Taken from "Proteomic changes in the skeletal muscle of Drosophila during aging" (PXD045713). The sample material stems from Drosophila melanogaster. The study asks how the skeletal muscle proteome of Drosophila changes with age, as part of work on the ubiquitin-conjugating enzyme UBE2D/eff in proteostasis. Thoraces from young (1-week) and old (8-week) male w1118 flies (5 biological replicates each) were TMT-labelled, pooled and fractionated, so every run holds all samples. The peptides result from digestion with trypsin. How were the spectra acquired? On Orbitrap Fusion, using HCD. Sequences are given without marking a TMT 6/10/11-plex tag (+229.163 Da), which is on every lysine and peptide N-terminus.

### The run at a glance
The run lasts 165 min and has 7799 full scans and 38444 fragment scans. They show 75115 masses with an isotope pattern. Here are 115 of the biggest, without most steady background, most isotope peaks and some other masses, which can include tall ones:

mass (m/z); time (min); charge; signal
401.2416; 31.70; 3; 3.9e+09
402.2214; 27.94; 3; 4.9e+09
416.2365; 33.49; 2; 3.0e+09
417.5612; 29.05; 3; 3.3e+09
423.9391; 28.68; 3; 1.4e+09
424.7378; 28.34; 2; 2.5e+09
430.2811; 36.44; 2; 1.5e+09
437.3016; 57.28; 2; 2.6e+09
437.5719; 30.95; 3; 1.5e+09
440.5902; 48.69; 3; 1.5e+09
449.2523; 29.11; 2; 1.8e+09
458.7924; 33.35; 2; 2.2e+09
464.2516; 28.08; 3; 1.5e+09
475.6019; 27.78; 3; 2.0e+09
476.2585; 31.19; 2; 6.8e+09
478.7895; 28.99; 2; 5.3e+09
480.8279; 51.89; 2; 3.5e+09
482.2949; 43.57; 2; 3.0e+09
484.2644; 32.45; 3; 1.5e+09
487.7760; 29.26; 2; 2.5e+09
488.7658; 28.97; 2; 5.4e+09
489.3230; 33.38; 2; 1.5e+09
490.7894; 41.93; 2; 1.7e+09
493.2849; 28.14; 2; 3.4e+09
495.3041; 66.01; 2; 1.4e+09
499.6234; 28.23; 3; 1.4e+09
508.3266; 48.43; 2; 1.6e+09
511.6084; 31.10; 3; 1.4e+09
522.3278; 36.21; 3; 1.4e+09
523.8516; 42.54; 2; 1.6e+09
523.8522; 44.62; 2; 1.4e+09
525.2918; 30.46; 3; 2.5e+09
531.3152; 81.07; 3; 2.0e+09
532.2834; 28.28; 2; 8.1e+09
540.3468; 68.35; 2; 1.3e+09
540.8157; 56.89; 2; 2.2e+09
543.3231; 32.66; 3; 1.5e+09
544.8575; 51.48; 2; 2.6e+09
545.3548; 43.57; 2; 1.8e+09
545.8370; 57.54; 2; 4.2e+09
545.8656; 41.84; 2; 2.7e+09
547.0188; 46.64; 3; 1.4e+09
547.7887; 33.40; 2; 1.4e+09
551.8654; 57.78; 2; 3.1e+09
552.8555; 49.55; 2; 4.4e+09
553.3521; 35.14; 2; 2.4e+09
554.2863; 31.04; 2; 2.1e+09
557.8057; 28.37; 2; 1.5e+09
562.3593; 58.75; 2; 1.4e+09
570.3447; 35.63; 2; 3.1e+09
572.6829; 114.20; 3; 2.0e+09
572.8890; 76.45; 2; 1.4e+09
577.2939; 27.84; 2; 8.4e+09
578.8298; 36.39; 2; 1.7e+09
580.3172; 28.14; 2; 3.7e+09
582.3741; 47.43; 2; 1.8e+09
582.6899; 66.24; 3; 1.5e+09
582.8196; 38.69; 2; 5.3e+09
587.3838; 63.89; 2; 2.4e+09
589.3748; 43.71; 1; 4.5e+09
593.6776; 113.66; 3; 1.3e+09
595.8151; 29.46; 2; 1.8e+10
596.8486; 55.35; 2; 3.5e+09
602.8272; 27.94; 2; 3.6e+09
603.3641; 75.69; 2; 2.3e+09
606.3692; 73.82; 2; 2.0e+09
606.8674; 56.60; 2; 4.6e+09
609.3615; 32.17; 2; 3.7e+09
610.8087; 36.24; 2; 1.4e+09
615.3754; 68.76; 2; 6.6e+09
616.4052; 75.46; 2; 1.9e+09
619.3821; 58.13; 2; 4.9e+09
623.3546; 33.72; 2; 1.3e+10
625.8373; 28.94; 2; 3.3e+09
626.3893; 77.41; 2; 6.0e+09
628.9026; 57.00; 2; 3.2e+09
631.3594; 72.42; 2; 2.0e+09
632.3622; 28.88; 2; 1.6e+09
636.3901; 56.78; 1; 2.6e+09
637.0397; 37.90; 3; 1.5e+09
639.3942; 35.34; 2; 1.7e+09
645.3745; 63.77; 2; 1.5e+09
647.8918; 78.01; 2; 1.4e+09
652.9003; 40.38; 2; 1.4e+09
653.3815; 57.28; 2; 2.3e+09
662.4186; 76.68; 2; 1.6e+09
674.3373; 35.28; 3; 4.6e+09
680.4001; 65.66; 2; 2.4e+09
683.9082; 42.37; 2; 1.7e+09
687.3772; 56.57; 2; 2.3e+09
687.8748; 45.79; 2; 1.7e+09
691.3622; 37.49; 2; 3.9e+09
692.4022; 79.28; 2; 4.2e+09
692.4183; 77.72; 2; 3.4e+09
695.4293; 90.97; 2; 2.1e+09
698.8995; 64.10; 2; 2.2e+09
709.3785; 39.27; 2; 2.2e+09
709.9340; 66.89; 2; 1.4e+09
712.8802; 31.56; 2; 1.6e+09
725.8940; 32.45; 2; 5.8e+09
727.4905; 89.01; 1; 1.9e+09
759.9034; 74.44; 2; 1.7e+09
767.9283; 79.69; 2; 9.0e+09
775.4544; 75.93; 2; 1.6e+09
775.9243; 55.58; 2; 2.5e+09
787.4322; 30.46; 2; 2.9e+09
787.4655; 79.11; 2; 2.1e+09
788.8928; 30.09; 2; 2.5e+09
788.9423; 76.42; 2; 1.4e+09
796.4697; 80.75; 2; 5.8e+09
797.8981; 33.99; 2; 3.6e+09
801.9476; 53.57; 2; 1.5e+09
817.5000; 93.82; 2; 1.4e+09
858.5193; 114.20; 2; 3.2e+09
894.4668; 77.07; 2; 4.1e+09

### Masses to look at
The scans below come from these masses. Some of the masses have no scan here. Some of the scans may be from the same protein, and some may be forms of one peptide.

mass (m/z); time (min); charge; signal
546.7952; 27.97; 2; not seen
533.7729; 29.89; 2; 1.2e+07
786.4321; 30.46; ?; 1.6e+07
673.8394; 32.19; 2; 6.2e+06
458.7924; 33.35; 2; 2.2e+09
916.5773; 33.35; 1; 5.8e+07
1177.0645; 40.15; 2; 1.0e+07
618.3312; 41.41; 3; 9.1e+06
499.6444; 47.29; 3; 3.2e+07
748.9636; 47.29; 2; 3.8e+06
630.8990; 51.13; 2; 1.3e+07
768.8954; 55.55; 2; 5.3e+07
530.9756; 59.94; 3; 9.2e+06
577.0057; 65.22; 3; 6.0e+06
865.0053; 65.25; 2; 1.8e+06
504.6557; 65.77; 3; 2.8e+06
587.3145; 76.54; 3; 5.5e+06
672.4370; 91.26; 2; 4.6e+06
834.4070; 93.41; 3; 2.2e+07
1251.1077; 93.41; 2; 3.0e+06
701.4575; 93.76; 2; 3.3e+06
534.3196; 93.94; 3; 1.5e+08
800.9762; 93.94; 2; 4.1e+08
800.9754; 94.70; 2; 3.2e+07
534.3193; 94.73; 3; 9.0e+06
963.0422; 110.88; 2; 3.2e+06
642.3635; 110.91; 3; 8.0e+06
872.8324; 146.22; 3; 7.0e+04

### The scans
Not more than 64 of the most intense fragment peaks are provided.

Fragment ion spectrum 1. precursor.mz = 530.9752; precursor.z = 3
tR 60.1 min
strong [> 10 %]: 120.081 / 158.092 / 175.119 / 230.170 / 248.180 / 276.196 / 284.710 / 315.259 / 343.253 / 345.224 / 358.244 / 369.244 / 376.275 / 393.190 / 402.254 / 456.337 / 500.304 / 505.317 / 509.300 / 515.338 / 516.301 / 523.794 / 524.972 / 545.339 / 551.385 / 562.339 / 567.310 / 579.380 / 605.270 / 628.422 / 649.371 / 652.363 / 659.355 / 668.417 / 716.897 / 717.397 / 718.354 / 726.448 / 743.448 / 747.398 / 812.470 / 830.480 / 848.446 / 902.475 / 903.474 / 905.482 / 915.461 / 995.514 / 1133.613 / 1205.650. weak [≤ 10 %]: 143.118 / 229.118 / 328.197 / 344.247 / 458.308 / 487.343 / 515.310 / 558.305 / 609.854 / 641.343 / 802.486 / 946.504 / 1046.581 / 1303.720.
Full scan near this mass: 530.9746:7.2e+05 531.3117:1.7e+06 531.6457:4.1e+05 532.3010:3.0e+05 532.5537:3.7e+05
First choice: RPIFTSDSIGIR (confident)
Assignments: 120.081 -> Imm-F | 158.092 -> y1-NH3+ | 175.119 -> y1+ | 230.170 -> cleaved tag | 328.197 -> y3-NH3+ | 345.224 -> y3+ | 458.308 -> y4+ | 523.794 -> b7++ | 524.972 -> parent-H2O+++ | 545.339 -> y5+ | 558.305 -> b8-H2O++ | 567.310 -> b8++ | 579.380 -> b3-NH3+ | 652.363 -> b10++ | 726.448 -> b4-NH3+ | 747.398 -> y7+ | 848.446 -> y8+ | 995.514 -> y9+ | 1046.581 -> b7+ | 1133.613 -> b8+ | 1205.650 -> y11+ | 1303.720 -> b10+
Another precursor seems to contribute: TALLDSLSGEK, charge 3, m/z 531.31; its peaks: 376.275 -> y1+ | 402.254 -> b2+ | 505.317 -> y2+ | 515.338 -> b3+ | 562.339 -> y3+ | 628.422 -> b4+ | 649.371 -> y4+ | 743.448 -> b5+ | 830.480 -> b6+

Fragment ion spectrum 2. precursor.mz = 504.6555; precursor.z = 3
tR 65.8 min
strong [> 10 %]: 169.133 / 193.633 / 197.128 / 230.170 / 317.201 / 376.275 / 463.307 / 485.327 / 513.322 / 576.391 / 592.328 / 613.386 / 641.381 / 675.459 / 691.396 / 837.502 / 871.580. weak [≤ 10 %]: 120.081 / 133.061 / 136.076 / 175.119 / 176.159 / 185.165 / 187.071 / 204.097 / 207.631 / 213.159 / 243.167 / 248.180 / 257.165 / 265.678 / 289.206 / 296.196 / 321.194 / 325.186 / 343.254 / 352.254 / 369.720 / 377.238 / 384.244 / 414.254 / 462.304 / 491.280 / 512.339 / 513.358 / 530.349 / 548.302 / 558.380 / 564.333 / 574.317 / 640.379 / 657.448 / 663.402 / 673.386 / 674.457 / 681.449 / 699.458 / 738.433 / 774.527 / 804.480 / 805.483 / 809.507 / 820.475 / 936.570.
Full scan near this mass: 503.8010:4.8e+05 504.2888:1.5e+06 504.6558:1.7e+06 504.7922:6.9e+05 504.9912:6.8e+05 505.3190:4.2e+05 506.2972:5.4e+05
First choice: SPVQPVVISK (confident)
Assignments: 169.133 -> int(PV-CO) | 185.165 -> int(VI-CO) | 197.128 -> int(PV) | 213.159 -> int(VI) | 230.170 -> cleaved tag | 289.206 -> a1+ | 296.196 -> int(PVV) | 317.201 -> b1+ | 325.186 -> int(PVQ) | 376.275 -> y1+ | 414.254 -> b2+ | 463.307 -> y2+ | 485.327 -> a3+ | 513.322 -> b3+ | 558.380 -> y3-H2O+ | 576.391 -> y3+ | 613.386 -> a4+ | 641.381 -> b4+ | 657.448 -> y4-H2O+ | 675.459 -> y4+ | 738.433 -> b5+ | 774.527 -> y5+ | 809.507 -> a6+ | 820.475 -> b6-NH3+ | 837.502 -> b6+ | 871.580 -> y6+ | 936.570 -> b7+

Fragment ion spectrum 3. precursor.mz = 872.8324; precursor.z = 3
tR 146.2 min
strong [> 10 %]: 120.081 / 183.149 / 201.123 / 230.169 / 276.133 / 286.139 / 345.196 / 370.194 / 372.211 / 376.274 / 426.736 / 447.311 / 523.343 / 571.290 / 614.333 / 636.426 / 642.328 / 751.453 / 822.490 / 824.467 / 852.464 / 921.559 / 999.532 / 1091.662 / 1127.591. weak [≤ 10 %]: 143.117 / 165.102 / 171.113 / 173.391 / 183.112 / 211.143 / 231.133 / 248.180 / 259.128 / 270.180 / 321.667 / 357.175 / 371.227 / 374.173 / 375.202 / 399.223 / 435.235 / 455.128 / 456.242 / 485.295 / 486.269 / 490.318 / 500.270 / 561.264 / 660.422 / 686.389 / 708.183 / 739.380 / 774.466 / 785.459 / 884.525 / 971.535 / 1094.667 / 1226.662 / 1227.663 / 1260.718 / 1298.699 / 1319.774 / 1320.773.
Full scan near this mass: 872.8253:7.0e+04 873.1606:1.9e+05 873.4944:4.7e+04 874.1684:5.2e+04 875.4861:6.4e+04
First choice: DPEAPIFQVADIGIVADLFK (fairly confident)
Assignments: 120.081 -> Imm-F | 143.117 -> int(VA-CO) | 171.113 -> int(VA) | 183.149 -> int(PI-CO) | 211.143 -> int(PI) | 230.169 -> cleaved tag | 270.180 -> int(GIV) | 276.133 -> int(FQ) | 286.139 -> int(VAD) | 345.196 -> b1+ | 357.175 -> int(ADIG) | 375.202 -> int(FQV) | 376.274 -> y1+ | 399.223 -> int(VADI) | 486.269 -> int(PIFQ) | 523.343 -> y2+ | 571.290 -> b3+ | 614.333 -> a4+ | 636.426 -> y3+ | 642.328 -> b4+ | 739.380 -> b5+ | 751.453 -> y4+ | 822.490 -> y5+ | 824.467 -> a6+ | 852.464 -> b6+ | 921.559 -> y6+ | 971.535 -> a7+ | 999.532 -> b7+ | 1091.662 -> y8+ | 1127.591 -> b8+ | 1226.662 -> b9+ | 1227.663 -> b9+ isotope | 1319.774 -> y10+ | 1320.773 -> y10+ isotope

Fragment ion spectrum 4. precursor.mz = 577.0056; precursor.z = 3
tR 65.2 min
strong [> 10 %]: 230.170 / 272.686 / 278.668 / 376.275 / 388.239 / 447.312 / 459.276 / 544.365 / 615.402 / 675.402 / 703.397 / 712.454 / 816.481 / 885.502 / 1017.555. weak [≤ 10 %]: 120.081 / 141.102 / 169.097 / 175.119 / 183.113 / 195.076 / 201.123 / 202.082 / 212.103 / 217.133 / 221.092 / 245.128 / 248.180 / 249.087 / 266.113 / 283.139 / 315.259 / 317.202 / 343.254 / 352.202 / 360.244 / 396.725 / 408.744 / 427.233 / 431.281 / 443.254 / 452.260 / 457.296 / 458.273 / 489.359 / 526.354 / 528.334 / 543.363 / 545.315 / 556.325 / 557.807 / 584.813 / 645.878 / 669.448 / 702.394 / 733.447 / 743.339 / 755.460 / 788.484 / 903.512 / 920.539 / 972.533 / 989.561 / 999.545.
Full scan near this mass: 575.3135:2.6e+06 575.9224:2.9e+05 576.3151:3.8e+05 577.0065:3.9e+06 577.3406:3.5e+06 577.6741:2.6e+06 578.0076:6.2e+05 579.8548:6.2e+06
First choice: SAAPFISNPAPAK (confident)
Assignments: 120.081 -> Imm-F | 141.102 -> int(AP-CO) | 169.097 -> int(AP) | 183.113 -> int(IS-H2O) | 201.123 -> int(IS) | 202.082 -> int(SN) | 212.103 -> int(NP) | 217.133 -> int(PF-CO) | 230.170 -> cleaved tag | 245.128 -> int(PF) | 272.686 -> y3++ | 283.139 -> int(NPA) | 317.202 -> b1+ | 360.244 -> a2+ | 376.275 -> y1+ | 388.239 -> b2+ | 431.281 -> a3+ | 447.312 -> y2+ | 459.276 -> b3+ | 526.354 -> y3-H2O+ | 528.334 -> a4+ | 544.365 -> y3+ | 556.325 -> b4+ | 615.402 -> y4+ | 675.402 -> a5+ | 703.397 -> b5+ | 712.454 -> y5+ | 788.484 -> a6+ | 816.481 -> b6+ | 885.502 -> b7-H2O+ | 903.512 -> b7+ | 989.561 -> a8+ | 999.545 -> b8-H2O+ | 1017.555 -> b8+

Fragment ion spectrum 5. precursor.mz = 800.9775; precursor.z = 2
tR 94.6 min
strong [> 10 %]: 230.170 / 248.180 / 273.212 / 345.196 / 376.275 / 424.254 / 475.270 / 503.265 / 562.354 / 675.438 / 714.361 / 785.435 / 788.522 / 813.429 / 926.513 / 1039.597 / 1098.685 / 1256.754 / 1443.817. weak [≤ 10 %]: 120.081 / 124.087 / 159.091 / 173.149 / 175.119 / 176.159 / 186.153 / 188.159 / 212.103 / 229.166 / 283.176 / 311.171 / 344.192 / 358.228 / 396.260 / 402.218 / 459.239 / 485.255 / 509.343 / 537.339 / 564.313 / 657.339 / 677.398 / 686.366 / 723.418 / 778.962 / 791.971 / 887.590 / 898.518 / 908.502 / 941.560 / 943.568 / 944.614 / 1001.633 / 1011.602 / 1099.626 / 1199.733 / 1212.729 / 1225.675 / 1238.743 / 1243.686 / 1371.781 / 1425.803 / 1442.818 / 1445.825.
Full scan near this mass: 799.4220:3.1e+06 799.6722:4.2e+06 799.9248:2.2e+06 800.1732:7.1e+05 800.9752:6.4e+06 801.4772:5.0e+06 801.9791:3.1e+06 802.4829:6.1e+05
First choice: DGTPGGVLIWK (confident)
Assignments: 159.091 -> Imm-W | 212.103 -> int(PGG) | 230.170 -> cleaved tag | 311.171 -> int(PGGV) | 345.196 -> b1+ | 376.275 -> y1+ | 402.218 -> b2+ | 424.254 -> int(PGGVL) | 475.270 -> a3+ | 485.255 -> b3-H2O+ | 503.265 -> b3+ | 537.339 -> int(PGGVLI) | 562.354 -> y2+ | 657.339 -> b5+ | 675.438 -> y3+ | 686.366 -> a6+ | 714.361 -> b6+ | 785.435 -> a7+ | 788.522 -> y4+ | 791.971 -> parent-H2O++ | 813.429 -> b7+ | 887.590 -> y5+ | 898.518 -> a8+ | 908.502 -> b8-H2O+ | 926.513 -> b8+ | 944.614 -> y6+ | 1001.633 -> y7+ | 1011.602 -> a9+ | 1039.597 -> b9+ | 1098.685 -> y8+ | 1199.733 -> y9+ | 1225.675 -> b10+ | 1238.743 -> y10-H2O+ | 1256.754 -> y10+

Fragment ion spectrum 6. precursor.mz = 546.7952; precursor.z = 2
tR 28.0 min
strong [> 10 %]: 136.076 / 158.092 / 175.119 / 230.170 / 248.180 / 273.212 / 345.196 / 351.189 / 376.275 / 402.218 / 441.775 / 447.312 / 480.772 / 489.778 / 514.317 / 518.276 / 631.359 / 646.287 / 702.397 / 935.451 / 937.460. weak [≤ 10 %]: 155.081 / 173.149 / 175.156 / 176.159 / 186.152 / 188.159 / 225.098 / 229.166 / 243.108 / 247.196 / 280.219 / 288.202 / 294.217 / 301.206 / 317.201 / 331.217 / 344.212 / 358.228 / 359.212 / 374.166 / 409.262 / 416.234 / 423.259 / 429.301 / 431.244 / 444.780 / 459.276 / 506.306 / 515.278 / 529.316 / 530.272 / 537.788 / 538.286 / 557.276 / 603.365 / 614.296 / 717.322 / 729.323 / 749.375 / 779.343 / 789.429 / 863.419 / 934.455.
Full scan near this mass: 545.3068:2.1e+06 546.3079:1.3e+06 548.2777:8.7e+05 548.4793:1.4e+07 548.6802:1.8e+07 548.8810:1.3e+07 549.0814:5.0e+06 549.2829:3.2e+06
First choice: NSSIASER (fairly confident)
Assignments: 158.092 -> y1-NH3+ | 175.119 -> y1+ | 230.170 -> cleaved tag | 344.212 -> b1+ | 374.166 -> y3-NH3+ | 431.244 -> b2+ | 518.276 -> b3+ | 537.788 -> parent-H2O++ | 538.286 -> parent-NH3++ | 603.365 -> a4+ | 631.359 -> b4+ | 702.397 -> b5+ | 749.375 -> y7+ | 789.429 -> b6+

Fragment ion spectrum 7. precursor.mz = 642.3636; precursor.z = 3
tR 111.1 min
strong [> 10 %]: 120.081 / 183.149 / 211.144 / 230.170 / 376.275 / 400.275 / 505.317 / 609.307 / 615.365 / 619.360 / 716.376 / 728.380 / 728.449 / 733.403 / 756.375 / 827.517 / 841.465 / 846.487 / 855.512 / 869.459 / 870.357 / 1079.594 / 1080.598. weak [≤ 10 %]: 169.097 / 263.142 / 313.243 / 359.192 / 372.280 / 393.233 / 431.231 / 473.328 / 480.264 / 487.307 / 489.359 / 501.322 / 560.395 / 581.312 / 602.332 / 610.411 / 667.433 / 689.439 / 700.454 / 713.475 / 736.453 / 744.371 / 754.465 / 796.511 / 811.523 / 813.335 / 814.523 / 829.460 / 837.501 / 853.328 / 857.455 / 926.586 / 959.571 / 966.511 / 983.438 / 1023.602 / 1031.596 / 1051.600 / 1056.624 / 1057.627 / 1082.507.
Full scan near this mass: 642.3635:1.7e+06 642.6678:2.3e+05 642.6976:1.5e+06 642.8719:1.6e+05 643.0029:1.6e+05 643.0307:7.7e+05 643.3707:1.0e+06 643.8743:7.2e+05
First choice: YSEFLPLINNEK (confident)
Assignments: 120.081 -> Imm-F | 183.149 -> int(LP-CO) | 211.144 -> int(LP) | 230.170 -> cleaved tag | 376.275 -> y1+ | 393.233 -> b1+ | 480.264 -> b2+ | 487.307 -> y2-H2O+ | 505.317 -> y2+ | 581.312 -> a3+ | 602.332 -> y3-NH3+ | 609.307 -> b3+ | 619.360 -> y3+ | 716.376 -> y4-NH3+ | 728.380 -> a4+ | 733.403 -> y4+ | 756.375 -> b4+ | 829.460 -> y5-NH3+ | 841.465 -> a5+ | 846.487 -> y5+ | 869.459 -> b5+ | 959.571 -> y6+ | 966.511 -> b6+ | 1051.600 -> a7+ | 1056.624 -> y7+ | 1057.627 -> y7+ isotope | 1079.594 -> b7+ | 1080.598 -> b7+ isotope

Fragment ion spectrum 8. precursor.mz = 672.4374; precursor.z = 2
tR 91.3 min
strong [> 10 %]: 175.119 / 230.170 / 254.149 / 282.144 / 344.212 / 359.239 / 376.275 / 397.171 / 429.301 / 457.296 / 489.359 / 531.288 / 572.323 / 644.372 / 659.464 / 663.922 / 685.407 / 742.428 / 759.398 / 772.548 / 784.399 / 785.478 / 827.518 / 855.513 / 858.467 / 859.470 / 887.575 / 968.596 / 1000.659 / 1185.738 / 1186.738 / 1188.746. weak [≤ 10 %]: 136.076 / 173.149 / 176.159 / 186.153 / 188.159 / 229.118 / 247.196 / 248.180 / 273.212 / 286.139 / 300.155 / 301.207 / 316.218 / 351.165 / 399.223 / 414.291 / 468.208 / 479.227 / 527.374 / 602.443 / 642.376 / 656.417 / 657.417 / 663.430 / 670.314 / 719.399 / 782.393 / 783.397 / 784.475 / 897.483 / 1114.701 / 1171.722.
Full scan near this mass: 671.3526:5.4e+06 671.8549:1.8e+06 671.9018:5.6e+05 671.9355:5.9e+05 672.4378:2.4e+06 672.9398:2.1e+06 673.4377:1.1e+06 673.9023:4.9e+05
First choice: NLDIGIIK (confident)
Assignments: 229.118 -> int(LD) | 230.170 -> cleaved tag | 286.139 -> int(DIG) | 316.218 -> a1+ | 344.212 -> b1+ | 376.275 -> y1+ | 399.223 -> int(LDIG) | 429.301 -> a2+ | 457.296 -> b2+ | 489.359 -> y2+ | 572.323 -> b3+ | 602.443 -> y3+ | 657.417 -> a4+ | 659.464 -> y4+ | 663.430 -> parent-H2O++ | 663.922 -> parent-NH3++ | 685.407 -> b4+ | 742.428 -> b5+ | 772.548 -> y5+ | 827.518 -> a6+ | 855.513 -> b6+ | 887.575 -> y6+ | 968.596 -> b7+ | 1000.659 -> y7+

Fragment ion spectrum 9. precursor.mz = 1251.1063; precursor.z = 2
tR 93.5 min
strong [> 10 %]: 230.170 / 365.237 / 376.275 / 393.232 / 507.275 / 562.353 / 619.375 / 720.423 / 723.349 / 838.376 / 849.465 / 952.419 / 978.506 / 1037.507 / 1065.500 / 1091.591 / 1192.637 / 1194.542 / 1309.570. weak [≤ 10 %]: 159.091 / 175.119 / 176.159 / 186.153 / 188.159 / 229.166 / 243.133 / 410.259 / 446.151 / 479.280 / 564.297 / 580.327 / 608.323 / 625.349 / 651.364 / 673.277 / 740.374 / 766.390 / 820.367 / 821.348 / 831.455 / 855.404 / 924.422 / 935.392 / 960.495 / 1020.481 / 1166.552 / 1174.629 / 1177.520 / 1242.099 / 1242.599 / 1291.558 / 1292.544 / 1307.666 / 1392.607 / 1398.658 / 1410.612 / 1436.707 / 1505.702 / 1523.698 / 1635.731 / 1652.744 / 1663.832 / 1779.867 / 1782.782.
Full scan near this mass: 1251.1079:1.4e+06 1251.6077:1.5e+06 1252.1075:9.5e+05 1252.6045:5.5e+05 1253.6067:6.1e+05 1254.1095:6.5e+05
First choice: YNTDDNIEDTLEETGWK (confident)
Assignments: 159.091 -> Imm-W | 230.170 -> cleaved tag | 243.133 -> int(IE) | 365.237 -> a1+ | 376.275 -> y1+ | 393.232 -> b1+ | 446.151 -> int(NTDD) | 479.280 -> a2+ | 507.275 -> b2+ | 562.353 -> y2+ | 580.327 -> a3+ | 608.323 -> b3+ | 619.375 -> y3+ | 720.423 -> y4+ | 723.349 -> b4+ | 766.390 -> y11-H2O++ | 820.367 -> b5-H2O+ | 821.348 -> b5-NH3+ | 831.455 -> y5-H2O+ | 838.376 -> b5+ | 849.465 -> y5+ | 924.422 -> a6+ | 935.392 -> b6-NH3+ | 952.419 -> b6+ | 960.495 -> y6-H2O+ | 978.506 -> y6+ | 1037.507 -> a7+ | 1065.500 -> b7+ | 1091.591 -> y7+ | 1166.552 -> a8+ | 1174.629 -> y8-H2O+ | 1177.520 -> b8-NH3+ | 1192.637 -> y8+ | 1194.542 -> b8+ | 1242.099 -> parent-H2O++ | 1242.599 -> parent-NH3++ | 1291.558 -> b9-H2O+ | 1292.544 -> b9-NH3+ | 1307.666 -> y9+ | 1309.570 -> b9+ | 1392.607 -> b10-H2O+ | 1410.612 -> b10+ | 1436.707 -> y10+ | 1505.702 -> b11-H2O+ | 1523.698 -> b11+ | 1635.731 -> b12-NH3+ | 1652.744 -> b12+ | 1663.832 -> y12+

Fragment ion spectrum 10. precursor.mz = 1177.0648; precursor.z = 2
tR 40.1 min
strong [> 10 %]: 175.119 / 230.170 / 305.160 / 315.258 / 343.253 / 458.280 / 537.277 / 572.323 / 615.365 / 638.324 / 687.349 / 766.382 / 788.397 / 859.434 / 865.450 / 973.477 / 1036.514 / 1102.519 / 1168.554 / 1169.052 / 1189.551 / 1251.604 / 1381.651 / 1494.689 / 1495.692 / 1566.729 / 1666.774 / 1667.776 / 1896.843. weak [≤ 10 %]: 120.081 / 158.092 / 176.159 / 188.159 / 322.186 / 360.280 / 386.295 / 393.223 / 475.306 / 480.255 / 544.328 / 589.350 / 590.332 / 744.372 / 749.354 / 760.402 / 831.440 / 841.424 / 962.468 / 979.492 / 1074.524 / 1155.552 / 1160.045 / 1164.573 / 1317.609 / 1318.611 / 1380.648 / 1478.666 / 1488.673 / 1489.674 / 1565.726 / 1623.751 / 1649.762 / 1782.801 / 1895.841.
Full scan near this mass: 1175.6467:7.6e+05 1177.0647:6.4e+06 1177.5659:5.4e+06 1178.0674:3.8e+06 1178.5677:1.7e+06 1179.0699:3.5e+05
First choice: LDNDTANESQGNVQTGSAFR (confident)
Assignments: 120.081 -> Imm-F | 158.092 -> y1-NH3+ | 175.119 -> y1+ | 230.170 -> cleaved tag | 305.160 -> y2-NH3+ | 315.258 -> a1+ | 322.186 -> y2+ | 343.253 -> b1+ | 393.223 -> y3+ | 458.280 -> b2+ | 480.255 -> y4+ | 537.277 -> y5+ | 544.328 -> a3+ | 572.323 -> b3+ | 638.324 -> y6+ | 687.349 -> b4+ | 749.354 -> y7-NH3+ | 760.402 -> a5+ | 766.382 -> y7+ | 788.397 -> b5+ | 831.440 -> a6+ | 841.424 -> b6-H2O+ | 859.434 -> b6+ | 865.450 -> y8+ | 962.468 -> y9-NH3+ | 973.477 -> b7+ | 979.492 -> y9+ | 1036.514 -> y10+ | 1074.524 -> a8+ | 1102.519 -> b8+ | 1164.573 -> y11+ | 1168.554 -> parent-NH3++ | 1169.052 -> parent-NH3++ isotope | 1189.551 -> b9+ | 1251.604 -> y12+ | 1317.609 -> b10+ | 1318.611 -> b10+ isotope | 1380.648 -> y13+ | 1381.651 -> y13+ isotope | 1488.673 -> b12+ | 1489.674 -> b12+ isotope | 1494.689 -> y14+ | 1495.692 -> y14+ isotope | 1565.726 -> y15+ | 1566.729 -> y15+ isotope | 1649.762 -> y16-NH3+ | 1666.774 -> y16+ | 1667.776 -> y16+ isotope | 1895.841 -> y18+

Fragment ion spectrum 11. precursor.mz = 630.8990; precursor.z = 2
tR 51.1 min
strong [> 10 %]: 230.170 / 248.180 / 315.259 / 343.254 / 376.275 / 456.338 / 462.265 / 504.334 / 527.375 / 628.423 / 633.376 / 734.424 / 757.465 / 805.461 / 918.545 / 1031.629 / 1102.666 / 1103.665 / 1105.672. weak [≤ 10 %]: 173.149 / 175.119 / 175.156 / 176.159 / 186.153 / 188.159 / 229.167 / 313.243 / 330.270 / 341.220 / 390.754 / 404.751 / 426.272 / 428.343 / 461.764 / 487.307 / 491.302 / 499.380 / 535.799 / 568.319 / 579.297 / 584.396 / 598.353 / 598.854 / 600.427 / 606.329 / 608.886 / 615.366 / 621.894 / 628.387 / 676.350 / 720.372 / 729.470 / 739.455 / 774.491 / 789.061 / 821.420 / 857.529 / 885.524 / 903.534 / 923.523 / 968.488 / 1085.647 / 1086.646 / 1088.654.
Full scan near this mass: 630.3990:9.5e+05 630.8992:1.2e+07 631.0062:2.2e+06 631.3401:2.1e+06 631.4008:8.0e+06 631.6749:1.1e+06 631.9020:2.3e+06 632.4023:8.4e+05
First choice: LLATEQK (confident)
Assignments: 230.170 -> cleaved tag | 315.259 -> a1+ | 343.254 -> b1+ | 376.275 -> y1+ | 428.343 -> a2+ | 456.338 -> b2+ | 487.307 -> y2-NH3+ | 499.380 -> a3+ | 504.334 -> y2+ | 527.375 -> b3+ | 600.427 -> a4+ | 615.366 -> y3-H2O+ | 621.894 -> parent-H2O++ | 628.423 -> b4+ | 633.376 -> y3+ | 729.470 -> a5+ | 734.424 -> y4+ | 739.455 -> b5-H2O+ | 757.465 -> b5+ | 805.461 -> y5+ | 857.529 -> a6+ | 885.524 -> b6+ | 918.545 -> y6+

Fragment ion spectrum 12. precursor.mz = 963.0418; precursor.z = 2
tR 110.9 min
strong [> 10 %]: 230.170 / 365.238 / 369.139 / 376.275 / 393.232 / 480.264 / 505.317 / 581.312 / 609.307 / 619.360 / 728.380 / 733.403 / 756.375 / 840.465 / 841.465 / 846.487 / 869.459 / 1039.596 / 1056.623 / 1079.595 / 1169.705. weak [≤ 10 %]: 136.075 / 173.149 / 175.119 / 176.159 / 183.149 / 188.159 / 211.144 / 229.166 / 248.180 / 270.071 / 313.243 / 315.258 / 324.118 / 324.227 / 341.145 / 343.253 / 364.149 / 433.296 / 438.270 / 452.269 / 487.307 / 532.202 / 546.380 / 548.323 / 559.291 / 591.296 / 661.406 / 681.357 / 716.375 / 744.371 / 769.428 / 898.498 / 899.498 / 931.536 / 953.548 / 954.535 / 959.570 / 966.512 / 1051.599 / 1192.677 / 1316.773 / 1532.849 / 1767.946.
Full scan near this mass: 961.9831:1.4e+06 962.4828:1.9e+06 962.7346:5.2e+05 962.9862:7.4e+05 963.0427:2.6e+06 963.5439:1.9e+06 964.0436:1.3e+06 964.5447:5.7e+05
The same neutral mass as scan 7, at another charge and at about the same time. Shared peaks include that scan's b7+, y1+, y2+, y3+, y4+, y5+, y6+ and y7+.
First choice: YSEFLPLINNEK (confident)
Assignments: 136.075 -> Imm-Y | 183.149 -> int(LP-CO) | 211.144 -> int(LP) | 230.170 -> cleaved tag | 324.227 -> int(LPL) | 364.149 -> int(SEF) | 365.238 -> a1+ | 376.275 -> y1+ | 393.232 -> b1+ | 438.270 -> int(PLIN) | 452.269 -> a2+ | 480.264 -> b2+ | 487.307 -> y2-H2O+ | 505.317 -> y2+ | 581.312 -> a3+ | 591.296 -> b3-H2O+ | 609.307 -> b3+ | 619.360 -> y3+ | 681.357 -> int(PLINNE) | 716.375 -> y4-NH3+ | 728.380 -> a4+ | 733.403 -> y4+ | 756.375 -> b4+ | 841.465 -> a5+ | 846.487 -> y5+ | 869.459 -> b5+ | 954.535 -> parent-NH3++ | 959.570 -> y6+ | 966.512 -> b6+ | 1039.596 -> y7-NH3+ | 1051.599 -> a7+ | 1056.623 -> y7+ | 1079.595 -> b7+ | 1169.705 -> y8+ | 1192.677 -> b8+ | 1316.773 -> y9+ | 1532.849 -> y11+

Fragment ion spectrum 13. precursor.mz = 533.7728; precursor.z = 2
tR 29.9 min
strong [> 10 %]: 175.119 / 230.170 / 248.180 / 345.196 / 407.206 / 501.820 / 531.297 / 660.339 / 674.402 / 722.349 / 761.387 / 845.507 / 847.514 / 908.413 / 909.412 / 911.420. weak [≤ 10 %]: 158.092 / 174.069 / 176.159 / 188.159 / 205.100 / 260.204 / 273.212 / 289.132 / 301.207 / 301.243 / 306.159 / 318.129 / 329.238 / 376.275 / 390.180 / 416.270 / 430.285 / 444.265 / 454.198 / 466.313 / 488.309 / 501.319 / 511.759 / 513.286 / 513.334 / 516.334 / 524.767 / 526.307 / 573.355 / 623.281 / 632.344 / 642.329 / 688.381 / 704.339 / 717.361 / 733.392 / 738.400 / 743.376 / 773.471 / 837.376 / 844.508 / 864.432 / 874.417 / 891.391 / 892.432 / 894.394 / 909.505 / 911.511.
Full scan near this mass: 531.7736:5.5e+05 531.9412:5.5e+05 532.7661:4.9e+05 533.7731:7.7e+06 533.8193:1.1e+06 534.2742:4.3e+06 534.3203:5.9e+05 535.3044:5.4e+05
First choice: DVSETMR (confident)
Assignments: 158.092 -> y1-NH3+ | 175.119 -> y1+ | 230.170 -> cleaved tag | 289.132 -> y2-NH3+ | 306.159 -> y2+ | 318.129 -> int(SET) | 345.196 -> b1+ | 390.180 -> y3-NH3+ | 407.206 -> y3+ | 416.270 -> a2+ | 444.265 -> b2+ | 513.286 -> b3-H2O+ | 524.767 -> parent-H2O++ | 531.297 -> b3+ | 623.281 -> y5+ | 632.344 -> a4+ | 642.329 -> b4-H2O+ | 660.339 -> b4+ | 704.339 -> y6-H2O+ | 722.349 -> y6+ | 733.392 -> a5+ | 743.376 -> b5-H2O+ | 761.387 -> b5+ | 864.432 -> a6+ | 874.417 -> b6-H2O+ | 892.432 -> b6+

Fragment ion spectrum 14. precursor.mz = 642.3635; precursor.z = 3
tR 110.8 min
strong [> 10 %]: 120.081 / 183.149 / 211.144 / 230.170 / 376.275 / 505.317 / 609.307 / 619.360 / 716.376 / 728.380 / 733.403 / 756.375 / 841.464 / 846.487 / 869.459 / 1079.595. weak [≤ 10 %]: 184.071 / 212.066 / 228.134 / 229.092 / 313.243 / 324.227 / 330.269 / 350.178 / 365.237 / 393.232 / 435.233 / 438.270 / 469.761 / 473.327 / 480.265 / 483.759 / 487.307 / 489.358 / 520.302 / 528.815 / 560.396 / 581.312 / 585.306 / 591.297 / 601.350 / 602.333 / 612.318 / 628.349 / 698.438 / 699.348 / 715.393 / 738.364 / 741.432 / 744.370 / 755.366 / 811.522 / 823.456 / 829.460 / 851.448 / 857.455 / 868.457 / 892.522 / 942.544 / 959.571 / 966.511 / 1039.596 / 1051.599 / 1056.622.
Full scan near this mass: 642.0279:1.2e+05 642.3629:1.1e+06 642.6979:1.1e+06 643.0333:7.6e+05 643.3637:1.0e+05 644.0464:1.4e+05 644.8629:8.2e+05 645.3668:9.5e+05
The same precursor as scan 7 and at about the same time. Shared peaks include that scan's b7+, y1+, y2+, y3+, y4+, y5+, y6+ and y7+.
First choice: YSEFLPLINNEK (confident)
Assignments: 120.081 -> Imm-F | 183.149 -> int(LP-CO) | 211.144 -> int(LP) | 228.134 -> int(IN) | 229.092 -> int(NN) | 230.170 -> cleaved tag | 324.227 -> int(LPL) | 365.237 -> a1+ | 376.275 -> y1+ | 393.232 -> b1+ | 438.270 -> int(PLIN) | 480.265 -> b2+ | 487.307 -> y2-H2O+ | 505.317 -> y2+ | 520.302 -> y7-NH3++ | 528.815 -> y7++ | 581.312 -> a3+ | 591.297 -> b3-H2O+ | 601.350 -> y3-H2O+ | 602.333 -> y3-NH3+ | 609.307 -> b3+ | 619.360 -> y3+ | 715.393 -> y4-H2O+ | 716.376 -> y4-NH3+ | 728.380 -> a4+ | 733.403 -> y4+ | 738.364 -> b4-H2O+ | 756.375 -> b4+ | 829.460 -> y5-NH3+ | 841.464 -> a5+ | 846.487 -> y5+ | 851.448 -> b5-H2O+ | 869.459 -> b5+ | 942.544 -> y6-NH3+ | 959.571 -> y6+ | 966.511 -> b6+ | 1039.596 -> y7-NH3+ | 1051.599 -> a7+ | 1056.622 -> y7+ | 1079.595 -> b7+

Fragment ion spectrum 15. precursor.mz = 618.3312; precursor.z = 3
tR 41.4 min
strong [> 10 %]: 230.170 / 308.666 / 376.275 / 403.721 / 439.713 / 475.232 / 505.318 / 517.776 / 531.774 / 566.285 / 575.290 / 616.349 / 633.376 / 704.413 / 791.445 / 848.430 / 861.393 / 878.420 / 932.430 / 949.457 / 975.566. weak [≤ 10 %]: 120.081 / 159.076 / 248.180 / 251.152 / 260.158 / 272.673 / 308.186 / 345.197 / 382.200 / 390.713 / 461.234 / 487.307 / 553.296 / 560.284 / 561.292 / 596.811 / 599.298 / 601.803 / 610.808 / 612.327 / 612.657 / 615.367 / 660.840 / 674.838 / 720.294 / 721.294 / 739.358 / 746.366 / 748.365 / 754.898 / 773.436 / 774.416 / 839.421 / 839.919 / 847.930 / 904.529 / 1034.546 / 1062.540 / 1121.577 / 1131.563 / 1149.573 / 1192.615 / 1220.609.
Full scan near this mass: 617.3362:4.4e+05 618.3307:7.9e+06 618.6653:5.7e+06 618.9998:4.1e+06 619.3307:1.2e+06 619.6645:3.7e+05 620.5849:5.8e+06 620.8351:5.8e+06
First choice: DRDFDAISAQEK (confident)
Assignments: 120.081 -> Imm-F | 159.076 -> int(SA) | 230.170 -> cleaved tag | 251.152 -> b2++ | 308.186 -> y3-H2O++ | 308.666 -> b3++ | 345.197 -> b1+ | 376.275 -> y1+ | 382.200 -> b4++ | 439.713 -> b5++ | 475.232 -> b6++ | 487.307 -> y2-H2O+ | 505.318 -> y2+ | 531.774 -> b7++ | 566.285 -> b8-H2O++ | 575.290 -> b8++ | 599.298 -> b3-NH3+ | 601.803 -> b9-H2O++ | 610.808 -> b9++ | 612.327 -> parent-H2O+++ | 612.657 -> parent-NH3+++ | 615.367 -> y3-H2O+ | 616.349 -> y3-NH3+ | 633.376 -> y3+ | 674.838 -> b10++ | 704.413 -> y4+ | 739.358 -> b11++ | 746.366 -> b4-NH3+ | 754.898 -> y11++ | 773.436 -> y5-H2O+ | 774.416 -> y5-NH3+ | 791.445 -> y5+ | 861.393 -> b5-NH3+ | 878.420 -> b5+ | 904.529 -> y6+ | 932.430 -> b6-NH3+ | 949.457 -> b6+ | 975.566 -> y7+ | 1034.546 -> a7+ | 1062.540 -> b7+ | 1121.577 -> a8+ | 1131.563 -> b8-H2O+ | 1149.573 -> b8+ | 1192.615 -> a9+ | 1220.609 -> b9+

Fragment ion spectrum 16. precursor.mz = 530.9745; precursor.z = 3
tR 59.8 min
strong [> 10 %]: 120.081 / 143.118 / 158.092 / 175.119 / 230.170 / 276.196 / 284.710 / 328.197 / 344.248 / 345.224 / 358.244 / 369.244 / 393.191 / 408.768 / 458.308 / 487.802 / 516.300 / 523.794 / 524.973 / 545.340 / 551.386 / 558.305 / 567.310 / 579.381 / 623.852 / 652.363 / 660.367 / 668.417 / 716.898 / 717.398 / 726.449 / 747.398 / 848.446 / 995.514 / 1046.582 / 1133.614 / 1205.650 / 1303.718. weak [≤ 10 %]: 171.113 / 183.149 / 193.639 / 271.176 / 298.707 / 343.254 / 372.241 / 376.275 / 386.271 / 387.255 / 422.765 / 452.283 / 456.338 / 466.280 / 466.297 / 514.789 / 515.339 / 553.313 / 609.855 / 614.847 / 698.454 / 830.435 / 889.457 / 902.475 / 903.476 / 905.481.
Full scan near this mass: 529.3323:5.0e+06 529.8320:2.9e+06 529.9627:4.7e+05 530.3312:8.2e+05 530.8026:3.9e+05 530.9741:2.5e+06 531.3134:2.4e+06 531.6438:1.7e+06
Same precursor as scan 1 and at about the same time. Shared peaks include that scan's y1+, y3+, y4+, y5+, y7+, y8+, y9+ and y11+.
First choice: RPIFTSDSIGIR (confident)
Assignments: 120.081 -> Imm-F | 143.118 -> int(IG-CO) | 158.092 -> y1-NH3+ | 171.113 -> int(IG) | 175.119 -> y1+ | 193.639 -> b1++ | 230.170 -> cleaved tag | 271.176 -> y2-NH3+ | 298.707 -> b3++ | 328.197 -> y3-NH3+ | 345.224 -> y3+ | 372.241 -> b4++ | 386.271 -> b1+ | 422.765 -> b5++ | 458.308 -> y4+ | 466.280 -> b6++ | 466.297 -> b2-NH3+ | 514.789 -> b7-H2O++ | 523.794 -> b7++ | 524.973 -> parent-H2O+++ | 545.340 -> y5+ | 558.305 -> b8-H2O++ | 567.310 -> b8++ | 579.381 -> b3-NH3+ | 614.847 -> b9-H2O++ | 623.852 -> b9++ | 652.363 -> b10++ | 660.367 -> y6+ | 726.449 -> b4-NH3+ | 747.398 -> y7+ | 830.435 -> y8-H2O+ | 848.446 -> y8+ | 995.514 -> y9+ | 1046.582 -> b7+ | 1133.614 -> b8+ | 1205.650 -> y11+ | 1303.718 -> b10+

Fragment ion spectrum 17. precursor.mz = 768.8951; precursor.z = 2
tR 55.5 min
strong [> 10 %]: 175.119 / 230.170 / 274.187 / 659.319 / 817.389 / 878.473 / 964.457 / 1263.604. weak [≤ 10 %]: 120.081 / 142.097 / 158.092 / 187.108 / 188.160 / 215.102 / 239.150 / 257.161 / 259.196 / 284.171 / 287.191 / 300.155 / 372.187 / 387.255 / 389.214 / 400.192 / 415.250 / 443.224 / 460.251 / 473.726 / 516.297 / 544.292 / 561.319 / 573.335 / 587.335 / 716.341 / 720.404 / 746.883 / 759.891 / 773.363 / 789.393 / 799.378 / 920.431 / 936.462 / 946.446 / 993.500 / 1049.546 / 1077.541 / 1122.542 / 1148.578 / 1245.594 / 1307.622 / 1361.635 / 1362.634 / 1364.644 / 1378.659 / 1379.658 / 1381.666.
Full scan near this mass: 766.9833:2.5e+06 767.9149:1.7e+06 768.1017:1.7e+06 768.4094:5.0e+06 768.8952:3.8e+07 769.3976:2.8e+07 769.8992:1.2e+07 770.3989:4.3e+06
First choice: GQEDGTFLADVR (confident)
Assignments: 120.081 -> Imm-F | 158.092 -> y1-NH3+ | 175.119 -> y1+ | 187.108 -> int(DV-CO) | 215.102 -> int(DV) | 230.170 -> cleaved tag | 257.161 -> y2-NH3+ | 259.196 -> a1+ | 274.187 -> y2+ | 287.191 -> b1+ | 300.155 -> int(LAD) | 372.187 -> y3-NH3+ | 387.255 -> a2+ | 389.214 -> y3+ | 415.250 -> b2+ | 443.224 -> y4-NH3+ | 460.251 -> y4+ | 516.297 -> a3+ | 544.292 -> b3+ | 573.335 -> y5+ | 659.319 -> b4+ | 716.341 -> b5+ | 720.404 -> y6+ | 759.891 -> parent-H2O++ | 789.393 -> a6+ | 799.378 -> b6-H2O+ | 817.389 -> b6+ | 878.473 -> y8+ | 936.462 -> a7+ | 946.446 -> b7-H2O+ | 964.457 -> b7+ | 993.500 -> y9+ | 1049.546 -> a8+ | 1077.541 -> b8+ | 1122.542 -> y10+ | 1148.578 -> b9+ | 1245.594 -> b10-H2O+ | 1263.604 -> b10+

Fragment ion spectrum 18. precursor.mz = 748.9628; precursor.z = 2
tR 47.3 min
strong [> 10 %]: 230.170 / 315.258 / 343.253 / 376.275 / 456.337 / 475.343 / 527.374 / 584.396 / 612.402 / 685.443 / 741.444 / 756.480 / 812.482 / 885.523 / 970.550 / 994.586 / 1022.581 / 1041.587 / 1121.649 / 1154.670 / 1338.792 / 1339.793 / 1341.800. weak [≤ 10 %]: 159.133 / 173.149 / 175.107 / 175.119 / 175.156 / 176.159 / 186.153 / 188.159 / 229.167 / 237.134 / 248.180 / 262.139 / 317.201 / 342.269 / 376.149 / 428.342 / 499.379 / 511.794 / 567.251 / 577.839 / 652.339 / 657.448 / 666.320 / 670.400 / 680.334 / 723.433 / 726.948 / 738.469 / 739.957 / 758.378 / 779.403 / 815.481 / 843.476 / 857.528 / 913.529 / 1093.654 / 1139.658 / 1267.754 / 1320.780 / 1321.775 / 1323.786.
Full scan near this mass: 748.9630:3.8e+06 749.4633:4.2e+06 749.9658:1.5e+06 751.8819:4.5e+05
First choice: ILAGTAEHVK (confident)
Assignments: 230.170 -> cleaved tag | 237.134 -> int(HV) | 315.258 -> a1+ | 343.253 -> b1+ | 376.275 -> y1+ | 428.342 -> a2+ | 456.337 -> b2+ | 475.343 -> y2+ | 499.379 -> a3+ | 511.794 -> b8++ | 527.374 -> b3+ | 577.839 -> y9++ | 584.396 -> b4+ | 612.402 -> y3+ | 657.448 -> a5+ | 685.443 -> b5+ | 723.433 -> y4-H2O+ | 738.469 -> b6-H2O+ | 739.957 -> parent-H2O++ | 741.444 -> y4+ | 756.480 -> b6+ | 812.482 -> y5+ | 857.528 -> a7+ | 885.523 -> b7+ | 913.529 -> y6+ | 970.550 -> y7+ | 994.586 -> a8+ | 1022.581 -> b8+ | 1041.587 -> y8+ | 1093.654 -> a9+ | 1121.649 -> b9+ | 1154.670 -> y9+

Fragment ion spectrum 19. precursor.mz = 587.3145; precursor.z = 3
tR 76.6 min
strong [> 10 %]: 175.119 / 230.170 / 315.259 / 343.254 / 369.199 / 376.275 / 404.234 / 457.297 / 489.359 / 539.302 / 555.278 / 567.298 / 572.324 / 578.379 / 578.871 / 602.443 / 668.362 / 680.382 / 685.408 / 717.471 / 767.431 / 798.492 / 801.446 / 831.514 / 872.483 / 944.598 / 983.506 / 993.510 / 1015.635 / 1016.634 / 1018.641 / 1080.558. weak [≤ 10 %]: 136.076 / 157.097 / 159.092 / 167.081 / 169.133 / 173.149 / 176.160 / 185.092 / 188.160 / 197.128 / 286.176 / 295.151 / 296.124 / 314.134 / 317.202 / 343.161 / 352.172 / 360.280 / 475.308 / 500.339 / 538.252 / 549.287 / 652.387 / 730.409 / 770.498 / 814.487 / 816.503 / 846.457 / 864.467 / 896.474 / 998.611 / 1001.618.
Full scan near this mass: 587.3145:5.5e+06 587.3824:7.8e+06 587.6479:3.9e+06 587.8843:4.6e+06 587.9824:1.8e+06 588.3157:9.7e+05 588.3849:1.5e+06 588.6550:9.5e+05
First choice: SSYLPSEVLWGHR (confident)
Assignments: 136.076 -> Imm-Y | 159.092 -> Imm-W | 175.119 -> y1+ | 230.170 -> cleaved tag | 295.151 -> y2-NH3+ | 296.124 -> int(PSE-H2O) | 314.134 -> int(PSE) | 317.202 -> b1+ | 352.172 -> y3-NH3+ | 369.199 -> y3+ | 404.234 -> b2+ | 538.252 -> y4-NH3+ | 539.302 -> a3+ | 549.287 -> b3-H2O+ | 555.278 -> y4+ | 567.298 -> b3+ | 652.387 -> a4+ | 668.362 -> y5+ | 680.382 -> b4+ | 767.431 -> y6+ | 846.457 -> b6-H2O+ | 864.467 -> b6+ | 896.474 -> y7+ | 983.506 -> y8+ | 993.510 -> b7+ | 1080.558 -> y9+

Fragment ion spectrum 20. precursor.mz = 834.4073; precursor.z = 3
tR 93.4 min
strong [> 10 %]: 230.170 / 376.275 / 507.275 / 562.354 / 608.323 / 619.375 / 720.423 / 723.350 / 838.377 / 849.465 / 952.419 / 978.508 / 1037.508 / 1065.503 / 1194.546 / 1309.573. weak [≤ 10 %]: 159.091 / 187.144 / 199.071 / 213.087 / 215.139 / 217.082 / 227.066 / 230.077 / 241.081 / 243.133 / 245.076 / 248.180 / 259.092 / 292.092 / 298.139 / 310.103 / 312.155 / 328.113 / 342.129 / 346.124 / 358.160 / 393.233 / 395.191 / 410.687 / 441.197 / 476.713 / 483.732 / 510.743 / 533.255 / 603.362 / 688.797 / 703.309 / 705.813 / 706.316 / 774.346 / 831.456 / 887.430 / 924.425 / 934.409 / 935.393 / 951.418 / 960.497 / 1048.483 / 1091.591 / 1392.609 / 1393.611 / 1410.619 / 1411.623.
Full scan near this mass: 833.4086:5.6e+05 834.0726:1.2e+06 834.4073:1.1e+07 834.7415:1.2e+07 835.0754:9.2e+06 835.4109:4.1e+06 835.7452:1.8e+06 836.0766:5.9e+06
The same neutral mass as scan 9, at another charge and at about the same time. Shared peaks include scan 9's b10+, y1+, y2+, y3+, y4+, y5+, y6+ and y7+.
First choice: YNTDDNIEDTLEETGWK (confident)
Assignments: 159.091 -> Imm-W | 187.144 -> int(TL-CO) | 199.071 -> int(TD-H2O) | 215.139 -> int(TL) | 217.082 -> int(TD) | 227.066 -> int(ED-H2O) | 230.077 -> int(DN) | 230.170 -> cleaved tag | 241.081 -> int(EE-H2O) | 243.133 -> int(IE) | 245.076 -> int(ED) | 259.092 -> int(EE) | 328.113 -> int(EDT-H2O) | 346.124 -> int(EDT) | 358.160 -> int(IED) | 376.275 -> y1+ | 393.233 -> b1+ | 507.275 -> b2+ | 562.354 -> y2+ | 608.323 -> b3+ | 619.375 -> y3+ | 706.316 -> b4-NH3+ | 720.423 -> y4+ | 723.350 -> b4+ | 831.456 -> y5-H2O+ | 838.377 -> b5+ | 849.465 -> y5+ | 924.425 -> a6+ | 934.409 -> b6-H2O+ | 935.393 -> b6-NH3+ | 952.419 -> b6+ | 960.497 -> y6-H2O+ | 978.508 -> y6+ | 1037.508 -> a7+ | 1048.483 -> b7-NH3+ | 1065.503 -> b7+ | 1091.591 -> y7+ | 1194.546 -> b8+ | 1309.573 -> b9+ | 1392.609 -> b10-H2O+ | 1393.611 -> b10-H2O+ isotope | 1410.619 -> b10+ | 1411.623 -> b10+ isotope

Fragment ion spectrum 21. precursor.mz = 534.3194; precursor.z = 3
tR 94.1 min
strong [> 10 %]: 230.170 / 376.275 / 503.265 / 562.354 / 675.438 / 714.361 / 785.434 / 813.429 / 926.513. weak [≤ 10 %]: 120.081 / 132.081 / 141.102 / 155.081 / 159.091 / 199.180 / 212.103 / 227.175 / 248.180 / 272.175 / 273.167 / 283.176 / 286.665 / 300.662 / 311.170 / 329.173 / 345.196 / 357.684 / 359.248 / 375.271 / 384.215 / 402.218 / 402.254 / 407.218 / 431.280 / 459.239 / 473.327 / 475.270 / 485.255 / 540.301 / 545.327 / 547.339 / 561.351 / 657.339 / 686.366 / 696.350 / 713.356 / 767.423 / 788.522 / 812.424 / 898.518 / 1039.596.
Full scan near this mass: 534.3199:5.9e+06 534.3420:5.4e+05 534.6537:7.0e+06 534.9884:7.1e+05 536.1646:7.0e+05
Same neutral mass as scan 5, at another charge and at about the same time. The peaks in common include that scan's b6+, b7+, b8+, b9+, y1+, y2+, y3+ and y4+.
First choice: DGTPGGVLIWK (confident)
Assignments: 155.081 -> int(PG) | 159.091 -> Imm-W | 199.180 -> int(LI-CO) | 212.103 -> int(PGG) | 227.175 -> int(LI) | 230.170 -> cleaved tag | 273.167 -> y2-NH3++ | 311.170 -> int(PGGV) | 345.196 -> b1+ | 359.248 -> y1-NH3+ | 376.275 -> y1+ | 402.218 -> b2+ | 475.270 -> a3+ | 485.255 -> b3-H2O+ | 503.265 -> b3+ | 545.327 -> y2-NH3+ | 562.354 -> y2+ | 657.339 -> b5+ | 675.438 -> y3+ | 686.366 -> a6+ | 696.350 -> b6-H2O+ | 714.361 -> b6+ | 785.434 -> a7+ | 788.522 -> y4+ | 813.429 -> b7+ | 898.518 -> a8+ | 926.513 -> b8+ | 1039.596 -> b9+

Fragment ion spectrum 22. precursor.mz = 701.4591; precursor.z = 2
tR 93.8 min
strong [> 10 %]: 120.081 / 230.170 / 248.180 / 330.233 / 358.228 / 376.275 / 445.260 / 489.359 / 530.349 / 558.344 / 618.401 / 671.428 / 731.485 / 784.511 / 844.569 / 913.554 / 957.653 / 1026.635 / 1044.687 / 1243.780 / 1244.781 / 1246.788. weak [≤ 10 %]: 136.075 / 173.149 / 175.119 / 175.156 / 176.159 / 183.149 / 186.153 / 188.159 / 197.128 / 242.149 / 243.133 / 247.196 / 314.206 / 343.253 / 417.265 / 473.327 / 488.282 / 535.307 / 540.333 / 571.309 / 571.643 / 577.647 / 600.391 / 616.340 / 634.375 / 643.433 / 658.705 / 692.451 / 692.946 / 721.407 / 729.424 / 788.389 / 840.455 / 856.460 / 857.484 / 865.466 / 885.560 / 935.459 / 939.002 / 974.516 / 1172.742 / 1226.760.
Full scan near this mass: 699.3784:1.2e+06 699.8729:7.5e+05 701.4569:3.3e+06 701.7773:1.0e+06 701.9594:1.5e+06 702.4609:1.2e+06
First choice: QSLILEIK (confident)
Assignments: 230.170 -> cleaved tag | 243.133 -> int(LE) | 314.206 -> int(SLI) | 330.233 -> a1+ | 358.228 -> b1+ | 376.275 -> y1+ | 417.265 -> a2+ | 445.260 -> b2+ | 489.359 -> y2+ | 530.349 -> a3+ | 540.333 -> b3-H2O+ | 558.344 -> b3+ | 600.391 -> y3-H2O+ | 618.401 -> y3+ | 643.433 -> a4+ | 671.428 -> b4+ | 692.451 -> parent-H2O++ | 692.946 -> parent-NH3++ | 731.485 -> y4+ | 784.511 -> b5+ | 844.569 -> y5+ | 885.560 -> a6+ | 913.554 -> b6+ | 957.653 -> y6+ | 1026.635 -> b7+ | 1044.687 -> y7+

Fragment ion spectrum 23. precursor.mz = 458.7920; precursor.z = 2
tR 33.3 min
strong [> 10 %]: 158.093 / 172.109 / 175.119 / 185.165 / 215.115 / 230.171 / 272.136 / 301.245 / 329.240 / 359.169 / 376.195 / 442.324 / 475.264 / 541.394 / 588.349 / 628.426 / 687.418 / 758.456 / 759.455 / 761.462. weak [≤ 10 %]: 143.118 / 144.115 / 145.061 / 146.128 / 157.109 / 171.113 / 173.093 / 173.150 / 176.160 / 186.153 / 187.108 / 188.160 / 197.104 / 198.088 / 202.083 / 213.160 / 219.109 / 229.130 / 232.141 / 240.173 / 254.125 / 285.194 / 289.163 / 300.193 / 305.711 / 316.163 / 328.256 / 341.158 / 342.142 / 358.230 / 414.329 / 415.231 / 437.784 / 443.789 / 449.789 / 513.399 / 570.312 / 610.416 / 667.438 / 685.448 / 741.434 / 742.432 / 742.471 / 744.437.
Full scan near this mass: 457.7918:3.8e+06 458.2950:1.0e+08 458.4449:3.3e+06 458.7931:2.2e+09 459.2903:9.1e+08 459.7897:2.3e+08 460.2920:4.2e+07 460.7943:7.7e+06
First choice: VIVSGGR (confident)
Assignments: 145.061 -> int(SG) | 157.109 -> y1-H2O+ | 158.093 -> y1-NH3+ | 175.119 -> y1+ | 185.165 -> int(IV-CO) | 187.108 -> int(VS) | 202.083 -> int(SGG) | 213.160 -> int(IV) | 215.115 -> y2-NH3+ | 229.130 -> y5-H2O++ | 230.171 -> cleaved tag | 232.141 -> y2+ | 272.136 -> y3-NH3+ | 289.163 -> y3+ | 300.193 -> int(IVS) | 301.245 -> a1+ | 329.240 -> b1+ | 359.169 -> y4-NH3+ | 376.195 -> y4+ | 414.329 -> a2+ | 442.324 -> b2+ | 449.789 -> parent-H2O++ | 475.264 -> y5+ | 513.399 -> a3+ | 541.394 -> b3+ | 588.349 -> y6+ | 610.416 -> b4-H2O+ | 628.426 -> b4+ | 667.438 -> b5-H2O+ | 685.448 -> b5+ | 742.471 -> b6+

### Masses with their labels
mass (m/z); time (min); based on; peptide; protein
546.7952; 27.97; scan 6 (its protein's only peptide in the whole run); NSSIASER; dnc (rests on one peptide)
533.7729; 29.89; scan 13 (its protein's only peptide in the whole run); DVSETMR; CG8858 (rests on one peptide)
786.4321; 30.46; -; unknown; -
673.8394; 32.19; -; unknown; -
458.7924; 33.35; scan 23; VIVSGGR; wal
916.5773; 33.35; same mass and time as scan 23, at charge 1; VIVSGGR; wal
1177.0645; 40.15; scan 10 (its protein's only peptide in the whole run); LDNDTANESQGNVQTGSAFR; Hmt-1 (rests on one peptide)
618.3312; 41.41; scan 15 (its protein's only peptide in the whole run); DRDFDAISAQEK; RIOK1 (rests on one peptide)
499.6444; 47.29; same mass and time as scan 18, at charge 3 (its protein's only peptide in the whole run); ILAGTAEHVK; GM12308p (D0IQG9) (rests on one peptide)
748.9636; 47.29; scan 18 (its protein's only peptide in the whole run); ILAGTAEHVK; GM12308p (D0IQG9) (rests on one peptide)
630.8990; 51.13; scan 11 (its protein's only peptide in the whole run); LLATEQK; BicD (rests on one peptide)
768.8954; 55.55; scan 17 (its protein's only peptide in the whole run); GQEDGTFLADVR; MIP26169p (E0R953) (rests on one peptide)
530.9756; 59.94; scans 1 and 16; RPIFTSDSIGIR; Ppt2
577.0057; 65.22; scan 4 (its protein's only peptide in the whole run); SAAPFISNPAPAK; dl (rests on one peptide)
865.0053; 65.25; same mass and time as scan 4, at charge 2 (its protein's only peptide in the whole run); SAAPFISNPAPAK; dl (rests on one peptide)
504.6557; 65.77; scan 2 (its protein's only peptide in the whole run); SPVQPVVISK; Agpat2 (rests on one peptide)
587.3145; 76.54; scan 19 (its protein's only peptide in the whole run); SSYLPSEVLWGHR; Irk1 (rests on one peptide)
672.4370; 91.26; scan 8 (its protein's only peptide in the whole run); NLDIGIIK; unc-13 (rests on one peptide)
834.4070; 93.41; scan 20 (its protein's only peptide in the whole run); YNTDDNIEDTLEETGWK; TM9SF4 (rests on one peptide)
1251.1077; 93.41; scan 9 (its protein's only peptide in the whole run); YNTDDNIEDTLEETGWK; TM9SF4 (rests on one peptide)
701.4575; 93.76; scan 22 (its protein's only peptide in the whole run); QSLILEIK; wrapper (rests on one peptide)
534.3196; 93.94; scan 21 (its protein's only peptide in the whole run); DGTPGGVLIWK; Bsg (rests on one peptide)
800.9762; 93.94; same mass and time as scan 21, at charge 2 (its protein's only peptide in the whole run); DGTPGGVLIWK; Bsg (rests on one peptide)
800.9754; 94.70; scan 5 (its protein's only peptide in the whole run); DGTPGGVLIWK; Bsg (rests on one peptide)
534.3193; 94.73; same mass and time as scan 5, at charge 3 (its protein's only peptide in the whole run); DGTPGGVLIWK; Bsg (rests on one peptide)
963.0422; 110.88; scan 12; YSEFLPLINNEK; Ppt2
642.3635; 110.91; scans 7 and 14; YSEFLPLINNEK; Ppt2
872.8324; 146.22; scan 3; DPEAPIFQVADIGIVADLFK; wal

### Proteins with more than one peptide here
- Scans 1, 7, 12, 14 and 16: 2 peptides of Lysosomal thioesterase PPT2 homolog (Ppt2, Q9VKH6). These scans cover residues 177-188 and 240-251 of its 288 residues.
- Scans 3 and 23: 2 peptides of LD07532p (wal, Q7KLW5). These scans cover residues 227-233 and 312-331 of its 340 residues.